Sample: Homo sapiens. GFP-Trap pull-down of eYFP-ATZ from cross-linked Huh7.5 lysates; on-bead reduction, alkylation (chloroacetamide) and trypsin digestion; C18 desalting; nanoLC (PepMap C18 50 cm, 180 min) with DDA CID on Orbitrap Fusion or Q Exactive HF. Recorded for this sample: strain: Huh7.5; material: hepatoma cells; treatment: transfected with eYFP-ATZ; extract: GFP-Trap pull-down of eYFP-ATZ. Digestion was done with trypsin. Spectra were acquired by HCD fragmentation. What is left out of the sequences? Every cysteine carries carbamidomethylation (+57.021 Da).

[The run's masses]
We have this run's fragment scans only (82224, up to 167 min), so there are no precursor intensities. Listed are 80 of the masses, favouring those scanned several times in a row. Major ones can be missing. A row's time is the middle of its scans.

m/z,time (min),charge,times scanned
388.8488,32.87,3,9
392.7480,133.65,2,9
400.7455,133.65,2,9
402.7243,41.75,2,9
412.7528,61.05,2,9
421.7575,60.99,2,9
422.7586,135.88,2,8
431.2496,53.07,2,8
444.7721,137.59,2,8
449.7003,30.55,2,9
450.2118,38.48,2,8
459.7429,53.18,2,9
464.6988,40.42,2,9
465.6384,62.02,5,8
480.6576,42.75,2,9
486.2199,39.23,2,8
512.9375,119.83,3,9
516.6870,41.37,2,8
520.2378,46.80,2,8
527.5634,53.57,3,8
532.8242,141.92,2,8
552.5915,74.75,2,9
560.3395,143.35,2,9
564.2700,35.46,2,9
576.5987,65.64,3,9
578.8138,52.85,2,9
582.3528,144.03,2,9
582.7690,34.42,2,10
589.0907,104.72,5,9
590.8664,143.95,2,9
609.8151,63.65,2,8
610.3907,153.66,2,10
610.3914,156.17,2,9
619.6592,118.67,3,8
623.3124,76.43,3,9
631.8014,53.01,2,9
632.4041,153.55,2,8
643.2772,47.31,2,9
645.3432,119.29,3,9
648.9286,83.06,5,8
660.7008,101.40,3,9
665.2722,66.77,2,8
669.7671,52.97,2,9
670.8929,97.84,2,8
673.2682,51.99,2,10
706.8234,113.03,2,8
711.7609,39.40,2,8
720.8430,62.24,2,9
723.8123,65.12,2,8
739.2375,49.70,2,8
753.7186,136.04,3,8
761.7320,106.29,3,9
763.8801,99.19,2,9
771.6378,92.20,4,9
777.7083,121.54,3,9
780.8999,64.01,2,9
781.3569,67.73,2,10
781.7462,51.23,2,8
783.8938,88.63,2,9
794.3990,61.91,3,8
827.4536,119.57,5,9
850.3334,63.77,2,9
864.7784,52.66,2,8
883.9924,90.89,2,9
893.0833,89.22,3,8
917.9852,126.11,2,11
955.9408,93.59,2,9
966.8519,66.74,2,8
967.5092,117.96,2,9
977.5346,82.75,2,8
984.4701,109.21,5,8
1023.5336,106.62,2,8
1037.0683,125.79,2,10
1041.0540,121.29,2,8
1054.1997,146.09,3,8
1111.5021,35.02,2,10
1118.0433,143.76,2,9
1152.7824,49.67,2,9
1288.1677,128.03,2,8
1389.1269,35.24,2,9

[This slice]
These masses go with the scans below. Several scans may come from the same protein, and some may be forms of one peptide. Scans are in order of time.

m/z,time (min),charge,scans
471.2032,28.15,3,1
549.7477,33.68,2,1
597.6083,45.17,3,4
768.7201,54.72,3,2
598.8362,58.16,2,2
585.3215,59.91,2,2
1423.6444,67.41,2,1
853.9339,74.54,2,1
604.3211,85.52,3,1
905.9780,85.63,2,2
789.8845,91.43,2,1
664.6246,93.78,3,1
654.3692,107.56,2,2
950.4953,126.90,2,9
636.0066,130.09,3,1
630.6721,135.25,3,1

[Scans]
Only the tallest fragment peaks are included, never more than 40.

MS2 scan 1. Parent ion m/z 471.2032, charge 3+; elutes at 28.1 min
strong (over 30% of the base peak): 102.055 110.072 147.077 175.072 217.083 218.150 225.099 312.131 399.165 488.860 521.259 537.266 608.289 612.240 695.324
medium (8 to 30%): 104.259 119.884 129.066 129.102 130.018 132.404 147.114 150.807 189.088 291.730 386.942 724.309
Peaks accounted for: [(147.11, "y1 +K"), (218.15, "y2 +A"), (521.26, "y5 +SSE"), (608.29, "y6 +S"), (695.32, "y7 +S"), (225.10, "b2 +SH"), (312.13, "b3 +S"), (399.17, "b4 +S"), (129.10, "y1-H2O"), (612.24, "b7-H2O"), (147.08, "int SS-CO"), (175.07, "int SS"), (189.09, "int SE-CO"), (217.08, "int SE"), (102.06, "imm E"), (110.07, "imm H")]
Candidate sequences:
- SHSSGSSSSSSSEAK | near certain

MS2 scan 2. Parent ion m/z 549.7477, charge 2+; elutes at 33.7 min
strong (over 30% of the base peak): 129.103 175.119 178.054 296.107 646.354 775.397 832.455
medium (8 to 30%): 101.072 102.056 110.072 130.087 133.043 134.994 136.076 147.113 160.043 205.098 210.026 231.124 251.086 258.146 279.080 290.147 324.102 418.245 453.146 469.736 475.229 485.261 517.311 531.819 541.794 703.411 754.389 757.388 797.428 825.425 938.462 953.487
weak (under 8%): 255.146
Peaks accounted for: [(175.12, "y1 +R"), (290.15, "y2 +D"), (418.25, "y3 +K"), (517.31, "y4 +V"), (646.35, "y5 +E"), (775.40, "y6 +E"), (938.46, "y7 +Y"), (469.74, "y7++"), (324.10, "b2 +CY"), (453.15, "b3 +E"), (757.39, "y6-H2O"), (133.04, "a1"), (296.11, "a2"), (102.06, "imm E"), (136.08, "imm Y")]
Candidate sequences:
- CYEEVKDR | near certain

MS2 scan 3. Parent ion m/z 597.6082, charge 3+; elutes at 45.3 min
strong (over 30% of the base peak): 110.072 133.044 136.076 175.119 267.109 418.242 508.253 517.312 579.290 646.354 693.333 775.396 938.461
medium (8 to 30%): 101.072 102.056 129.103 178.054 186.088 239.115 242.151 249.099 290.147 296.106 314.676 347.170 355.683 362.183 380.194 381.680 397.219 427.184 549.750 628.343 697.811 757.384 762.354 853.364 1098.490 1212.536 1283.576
Compared with scan 2, this peptide measures about 692.32 Da heavier. Recurring here: that scan's y1, y2, y3, y4, y5, y6 and y7.
Peaks accounted for: [(175.12, "y1 +R"), (290.15, "y2 +D"), (418.24, "y3 +K"), (517.31, "y4 +V"), (646.35, "y5 +E"), (775.40, "y6 +E"), (938.46, "y7 +Y"), (1098.49, "y8 +C"), (549.75, "y8++"), (1212.54, "y9 +N"), (1283.58, "y10 +A"), (267.11, "b2 +HE"), (380.19, "b3 +L"), (508.25, "b4 +Q"), (579.29, "b5 +A"), (693.33, "b6 +N"), (347.17, "b6++"), (853.36, "b7 +C"), (427.18, "b7++"), (628.34, "y5-H2O"), (314.68, "y5-H2O++"), (757.38, "y6-H2O"), (697.81, "y11-NH3++"), (249.10, "b2-H2O"), (362.18, "b3-H2O"), (239.12, "a2"), (186.09, "int AN"), (242.15, "int LQ"), (101.07, "imm Q"), (102.06, "imm E"), (110.07, "imm H"), (133.04, "imm C(cam)"), (136.08, "imm Y")]
Candidate sequences:
- HELQANCYEEVKDR | near certain

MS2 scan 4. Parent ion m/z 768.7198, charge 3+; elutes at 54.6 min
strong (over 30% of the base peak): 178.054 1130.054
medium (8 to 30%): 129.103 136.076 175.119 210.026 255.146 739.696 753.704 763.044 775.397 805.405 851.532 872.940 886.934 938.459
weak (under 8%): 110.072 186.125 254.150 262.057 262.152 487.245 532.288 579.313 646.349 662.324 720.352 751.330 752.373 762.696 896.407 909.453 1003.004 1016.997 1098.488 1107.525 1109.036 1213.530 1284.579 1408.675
Against scan 3, this peptide measures about 513.33 Da heavier. Shared peaks include that scan's y1, y5, y6, y7 and y8.
Peaks accounted for: [(175.12, "y1 +R"), (646.35, "y5"), (775.40, "y6 +E"), (938.46, "y7 +Y"), (1098.49, "y8 +C"), (1213.53, "y9 +N(+0.98)"), (896.41, "y14++"), (1017.00, "y16++ +IK"), (254.15, "b3-H2O"), (763.04, "parent-NH3+++"), (110.07, "imm H"), (136.08, "imm Y")]
Candidate sequences:
- LTGIKHELQAN(+0.98)CYEEVKDR | likely
- LTGIKHELQANCYEEVKDR at M+1 | long shot
- LTGIKHELQ(+0.98)ANCYEEVKDR | long shot

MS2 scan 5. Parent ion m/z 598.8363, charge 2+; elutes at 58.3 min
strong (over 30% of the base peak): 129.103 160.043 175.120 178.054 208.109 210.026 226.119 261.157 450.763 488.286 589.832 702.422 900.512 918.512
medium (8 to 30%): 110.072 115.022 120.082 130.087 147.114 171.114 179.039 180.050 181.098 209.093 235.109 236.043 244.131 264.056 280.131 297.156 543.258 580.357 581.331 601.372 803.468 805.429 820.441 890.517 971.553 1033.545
Peaks accounted for: [(147.11, "y1 +K"), (261.16, "y2 +N"), (488.29, "y5 +GGL"), (601.37, "y6 +I"), (702.42, "y7 +T"), (803.47, "y8 +T"), (900.51, "y9 +P"), (450.76, "y9++"), (971.55, "y10 +A"), (226.12, "b2 +QP"), (297.16, "b3 +A"), (129.10, "y1-H2O"), (130.09, "y1-NH3"), (244.13, "y2-NH3"), (208.11, "b2-H2O"), (209.09, "b2-NH3"), (280.13, "b3-NH3"), (805.43, "b9-H2O"), (918.51, "b10-H2O"), (1033.55, "b11-NH3"), (589.83, "parent-H2O++"), (171.11, "int IG"), (581.33, "int PAPTTI")]
Candidate sequences:
- QPAPTTIGGLNK | near certain

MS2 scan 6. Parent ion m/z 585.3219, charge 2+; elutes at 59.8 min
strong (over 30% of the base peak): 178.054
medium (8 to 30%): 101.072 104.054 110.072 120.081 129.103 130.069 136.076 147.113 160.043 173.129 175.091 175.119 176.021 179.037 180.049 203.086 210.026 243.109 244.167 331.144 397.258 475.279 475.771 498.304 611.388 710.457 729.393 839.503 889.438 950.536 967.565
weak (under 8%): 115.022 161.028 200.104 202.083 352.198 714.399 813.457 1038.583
Peaks accounted for: [(147.11, "y1 +K"), (397.26, "y3 +HL"), (498.30, "y4 +T"), (611.39, "y5 +L"), (710.46, "y6 +V"), (839.50, "y7 +E"), (967.57, "y8 +Q"), (1038.58, "y9 +A"), (203.09, "b2 +MA"), (331.14, "b3 +Q"), (129.10, "y1-H2O"), (950.54, "y8-NH3"), (475.28, "y8-H2O++"), (475.77, "y8-NH3++"), (175.09, "a2"), (352.20, "int LTH"), (101.07, "imm Q"), (104.05, "imm M"), (110.07, "imm H")]
Candidate sequences:
- MAQEVLTHLK | near certain

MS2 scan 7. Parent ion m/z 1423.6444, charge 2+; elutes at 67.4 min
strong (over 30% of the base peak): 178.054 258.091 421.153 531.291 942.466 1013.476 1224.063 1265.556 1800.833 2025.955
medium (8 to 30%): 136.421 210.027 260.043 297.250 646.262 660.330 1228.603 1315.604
Peaks accounted for: [(531.29, "y5"), (660.33, "y6 +E"), (942.47, "y9 +GPQ"), (1228.60, "y12 +GQT"), (1315.60, "y13 +S"), (1800.83, "y18"), (2025.96, "y21 +PGA"), (1013.48, "y21++"), (258.09, "int PC"), (421.15, "int PCY"), (646.26, "int PCYPGA")]
Candidate sequences:
- VTEAPCYPGAPSTEASGQTGPQEPTSAR | very likely

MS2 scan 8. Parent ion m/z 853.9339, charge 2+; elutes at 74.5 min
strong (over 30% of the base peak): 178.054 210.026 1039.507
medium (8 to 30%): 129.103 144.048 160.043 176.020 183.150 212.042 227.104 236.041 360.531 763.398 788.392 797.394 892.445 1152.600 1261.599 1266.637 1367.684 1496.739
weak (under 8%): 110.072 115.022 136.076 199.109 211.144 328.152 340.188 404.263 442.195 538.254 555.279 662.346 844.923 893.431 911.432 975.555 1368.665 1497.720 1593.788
Peaks accounted for: [(404.26, "y3 +TRK"), (662.35, "y5 +EE"), (763.40, "y6 +T"), (892.45, "y7 +E"), (1039.51, "y8 +F"), (1152.60, "y9 +L"), (1266.64, "y10 +N"), (1367.68, "y11 +T"), (1496.74, "y12 +E"), (1593.79, "y13 +P"), (797.39, "y13++"), (211.14, "b2 +LP"), (340.19, "b3 +E"), (555.28, "b5 +TN"), (129.10, "y1-H2O"), (788.39, "y13-H2O++"), (538.25, "b5-NH3"), (183.15, "a2"), (844.92, "parent-H2O++"), (328.15, "int PET"), (442.20, "int PETN")]
Candidate sequences:
- LPETNLFETEETRK | near certain

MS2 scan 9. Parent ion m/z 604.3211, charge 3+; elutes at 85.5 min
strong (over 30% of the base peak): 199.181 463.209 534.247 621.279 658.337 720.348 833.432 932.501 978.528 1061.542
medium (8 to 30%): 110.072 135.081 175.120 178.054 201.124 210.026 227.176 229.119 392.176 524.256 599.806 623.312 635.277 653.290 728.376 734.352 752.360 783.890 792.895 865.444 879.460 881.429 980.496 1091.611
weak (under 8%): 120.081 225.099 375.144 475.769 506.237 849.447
Peaks accounted for: [(175.12, "y1 +R"), (392.18, "y3 +CG"), (463.21, "y4 +A"), (534.25, "y5 +A"), (621.28, "y6 +S"), (720.35, "y7 +V"), (833.43, "y8 +I"), (932.50, "y9 +V"), (1061.54, "y10 +E"), (599.81, "y11++ +H"), (728.38, "y14++ +GLS"), (792.90, "y15++ +E"), (227.18, "b2 +LI"), (879.46, "b8"), (978.53, "b9 +V"), (1091.61, "b10 +I"), (375.14, "y3-NH3"), (783.89, "y15-H2O++"), (199.18, "a2"), (201.12, "int LS"), (225.10, "int SH"), (229.12, "int EV"), (110.07, "imm H")]
Candidate sequences:
- LIEGLSHEVIVSAACGR | near certain

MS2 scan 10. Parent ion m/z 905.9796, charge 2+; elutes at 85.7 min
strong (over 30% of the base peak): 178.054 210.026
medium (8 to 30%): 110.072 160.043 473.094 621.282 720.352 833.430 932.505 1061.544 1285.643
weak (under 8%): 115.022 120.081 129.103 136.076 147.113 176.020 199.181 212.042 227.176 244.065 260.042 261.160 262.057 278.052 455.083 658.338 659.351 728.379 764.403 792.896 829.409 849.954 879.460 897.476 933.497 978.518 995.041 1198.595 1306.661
The same neutral mass as scan 9, at another charge and at about the same time. Shared peaks include that scan's b9, y6, y7, y8, y9, y10, y14++ and y15++.
Peaks accounted for: [(621.28, "y6"), (720.35, "y7 +V"), (833.43, "y8 +I"), (932.51, "y9 +V"), (1061.54, "y10 +E"), (1198.60, "y11 +H"), (1285.64, "y12 +S"), (728.38, "y14++ +GL"), (792.90, "y15++ +E"), (227.18, "b2 +LI"), (879.46, "b8"), (978.52, "b9 +V"), (199.18, "a2"), (897.48, "parent-NH3++"), (110.07, "imm H")]
Candidate sequences:
- LIEGLSHEVIVSAACGR | near certain

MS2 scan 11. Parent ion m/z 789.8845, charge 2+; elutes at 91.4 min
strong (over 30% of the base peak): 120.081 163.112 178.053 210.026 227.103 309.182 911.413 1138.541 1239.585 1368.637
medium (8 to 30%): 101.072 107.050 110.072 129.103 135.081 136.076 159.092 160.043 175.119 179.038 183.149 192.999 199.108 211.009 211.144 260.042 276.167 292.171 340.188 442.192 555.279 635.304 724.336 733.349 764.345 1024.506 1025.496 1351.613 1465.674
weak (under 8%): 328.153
Against scan 8, the neutral mass is about 128.10 Da lighter. The peaks in common include scan 8's b2, b3 and b5. Moved by the same mass: that scan's y3 to 276.17 (y2 here), y6 to 635.30 (y5 here), y7 to 764.35 (y6 here), y8 to 911.41 (y7 here), y9 to 1024.51 (y8 here).
Peaks accounted for: [(175.12, "y1 +R"), (276.17, "y2 +T"), (635.30, "y5 +TEE"), (764.35, "y6 +E"), (911.41, "y7 +F"), (1024.51, "y8 +L"), (1138.54, "y9 +N"), (1239.59, "y10 +T"), (1368.64, "y11 +E"), (1465.67, "y12 +P"), (733.35, "y12++"), (211.14, "b2 +LP"), (340.19, "b3 +E"), (555.28, "b5 +TN"), (1351.61, "y11-NH3"), (724.34, "y12-H2O++"), (183.15, "a2"), (199.11, "int PE-CO"), (227.10, "int PE"), (328.15, "int PET"), (442.19, "int PETN"), (120.08, "imm F")]
Candidate sequences:
- LPETNLFETEETR | near certain

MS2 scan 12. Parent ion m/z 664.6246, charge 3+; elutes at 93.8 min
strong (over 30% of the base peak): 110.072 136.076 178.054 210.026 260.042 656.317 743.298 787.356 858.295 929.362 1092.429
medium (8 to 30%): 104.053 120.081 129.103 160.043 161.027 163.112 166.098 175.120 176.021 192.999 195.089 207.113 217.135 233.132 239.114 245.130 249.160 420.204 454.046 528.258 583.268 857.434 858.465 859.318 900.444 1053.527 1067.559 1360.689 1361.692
Peaks accounted for: [(175.12, "y1 +R"), (420.20, "y3 +MN"), (583.27, "y4 +Y"), (743.30, "y5 +C"), (929.36, "y7 +AD"), (1092.43, "y8 +Y"), (528.26, "b5"), (656.32, "b6 +Q"), (787.36, "b7 +M"), (900.44, "b8 +L"), (195.09, "int HG"), (104.05, "imm M"), (110.07, "imm H"), (120.08, "imm F"), (136.08, "imm Y")]
Candidate sequences:
- SVHGFQMLYADCYMNR | near certain

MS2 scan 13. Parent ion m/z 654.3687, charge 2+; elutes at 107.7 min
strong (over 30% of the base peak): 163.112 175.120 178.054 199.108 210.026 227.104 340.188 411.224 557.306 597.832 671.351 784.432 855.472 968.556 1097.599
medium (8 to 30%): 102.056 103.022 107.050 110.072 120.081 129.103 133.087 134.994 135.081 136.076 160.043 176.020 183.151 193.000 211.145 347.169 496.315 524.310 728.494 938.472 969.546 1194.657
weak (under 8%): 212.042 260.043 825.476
Peaks accounted for: [(175.12, "y1 +R"), (347.17, "y3 +GD"), (557.31, "y5 +PL"), (671.35, "y6 +N"), (784.43, "y7 +I"), (855.47, "y8 +A"), (968.56, "y9 +L"), (1097.60, "y10 +E"), (1194.66, "y11 +P"), (597.83, "y11++"), (211.15, "b2 +IP"), (340.19, "b3 +E"), (524.31, "b5 +LA"), (183.15, "a2"), (496.32, "a5"), (199.11, "int PE-CO"), (227.10, "int PE"), (411.22, "int PELA"), (102.06, "imm E")]
Candidate sequences:
- IPELAINPLGDR | near certain

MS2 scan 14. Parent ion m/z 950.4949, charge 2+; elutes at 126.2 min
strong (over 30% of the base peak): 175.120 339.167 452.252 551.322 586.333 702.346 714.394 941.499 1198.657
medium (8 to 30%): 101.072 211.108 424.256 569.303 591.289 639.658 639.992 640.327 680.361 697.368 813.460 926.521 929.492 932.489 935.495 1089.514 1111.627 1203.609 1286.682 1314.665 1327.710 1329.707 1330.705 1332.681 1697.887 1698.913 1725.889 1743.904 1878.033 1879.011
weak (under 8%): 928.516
Peaks accounted for: no assignments
Candidate sequences: unknown

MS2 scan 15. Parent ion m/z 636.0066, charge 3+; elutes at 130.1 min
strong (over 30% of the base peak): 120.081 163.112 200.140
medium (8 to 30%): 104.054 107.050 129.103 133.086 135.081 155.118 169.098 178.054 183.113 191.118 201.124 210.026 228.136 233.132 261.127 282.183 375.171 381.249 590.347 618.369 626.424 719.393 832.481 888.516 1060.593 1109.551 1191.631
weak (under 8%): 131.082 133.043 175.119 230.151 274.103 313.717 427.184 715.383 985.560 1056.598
Peaks accounted for: [(590.35, "y5"), (719.39, "y6 +E"), (832.48, "y7 +L"), (1060.59, "y9 +DI"), (1191.63, "y10 +M"), (228.14, "b2 +NI"), (375.17, "b3 +M(+15.99)"), (715.38, "b6 +INL"), (129.10, "y1-H2O"), (200.14, "a2"), (104.05, "imm M")]
Candidate sequences:
- NIM(+15.99)INLMDILEVDTKK | very likely

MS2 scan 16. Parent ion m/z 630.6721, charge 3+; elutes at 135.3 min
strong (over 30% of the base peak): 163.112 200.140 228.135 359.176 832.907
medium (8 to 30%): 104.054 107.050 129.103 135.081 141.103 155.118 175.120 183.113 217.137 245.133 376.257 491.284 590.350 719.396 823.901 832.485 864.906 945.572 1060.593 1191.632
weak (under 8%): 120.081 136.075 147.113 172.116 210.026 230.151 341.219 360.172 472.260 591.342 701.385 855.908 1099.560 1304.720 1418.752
Compared with scan 15, the neutral mass is about 16.00 Da lighter. The peaks in common include scan 15's b2, y5, y6, y7, y9 and y10. Shifted by that mass: scan 15's b3 to 359.18.
Peaks accounted for: [(147.11, "y1 +K"), (376.26, "y3 +TK"), (491.28, "y4 +D"), (590.35, "y5 +V"), (719.40, "y6 +E"), (832.49, "y7 +L"), (945.57, "y8 +I"), (1060.59, "y9 +D"), (1191.63, "y10 +M"), (1304.72, "y11 +L"), (1418.75, "y12 +N"), (228.14, "b2 +NI"), (359.18, "b3 +M"), (472.26, "b4 +I"), (129.10, "y1-H2O"), (701.39, "y6-H2O"), (200.14, "a2"), (217.14, "int IM-CO"), (230.15, "int TK"), (245.13, "int IM"), (341.22, "int INL"), (104.05, "imm M")]
Candidate sequences:
- NIMINLMDILEVDTKK | near certain

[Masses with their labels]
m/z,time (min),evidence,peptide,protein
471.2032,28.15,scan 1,SHSSGSSSSSSSEAK,PCIF1
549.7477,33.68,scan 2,CYEEVKDR,CFL1
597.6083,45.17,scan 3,HELQANCYEEVKDR,CFL1
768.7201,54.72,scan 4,LTGIKHELQAN(+0.98)CYEEVKDR (modification uncertain),CFL1
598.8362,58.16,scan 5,QPAPTTIGGLNK,MAP4
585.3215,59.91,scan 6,MAQEVLTHLK,XPO1
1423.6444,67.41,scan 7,VTEAPCYPGAPSTEASGQTGPQEPTSAR,TXLNA
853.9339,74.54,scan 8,LPETNLFETEETRK,KARS1
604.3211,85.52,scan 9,LIEGLSHEVIVSAACGR,RCC2
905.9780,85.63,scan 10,LIEGLSHEVIVSAACGR,RCC2
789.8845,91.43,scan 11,LPETNLFETEETR,KARS1
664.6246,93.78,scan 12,SVHGFQMLYADCYMNR,DHCR24
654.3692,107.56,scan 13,IPELAINPLGDR,CHP1
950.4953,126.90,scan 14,no label,-
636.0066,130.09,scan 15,NIM(+15.99)INLMDILEVDTKK,DHCR24
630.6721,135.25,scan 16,NIMINLMDILEVDTKK,DHCR24

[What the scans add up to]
- Scans 2, 3 and 4: 3 peptides of Cofilin-1 (CFL1, P23528). These scans cover residues 128-146 of its 166 residues.
- Scans 8 and 11: 2 peptides of Lysine--tRNA ligase (KARS1, Q15046). These scans cover residues 408-421 of its 597 residues.
- Scans 12, 15 and 16: 2 peptides of Delta(24)-sterol reductase (DHCR24, Q15392). These scans cover residues 113-128 and 463-478 of its 516 residues.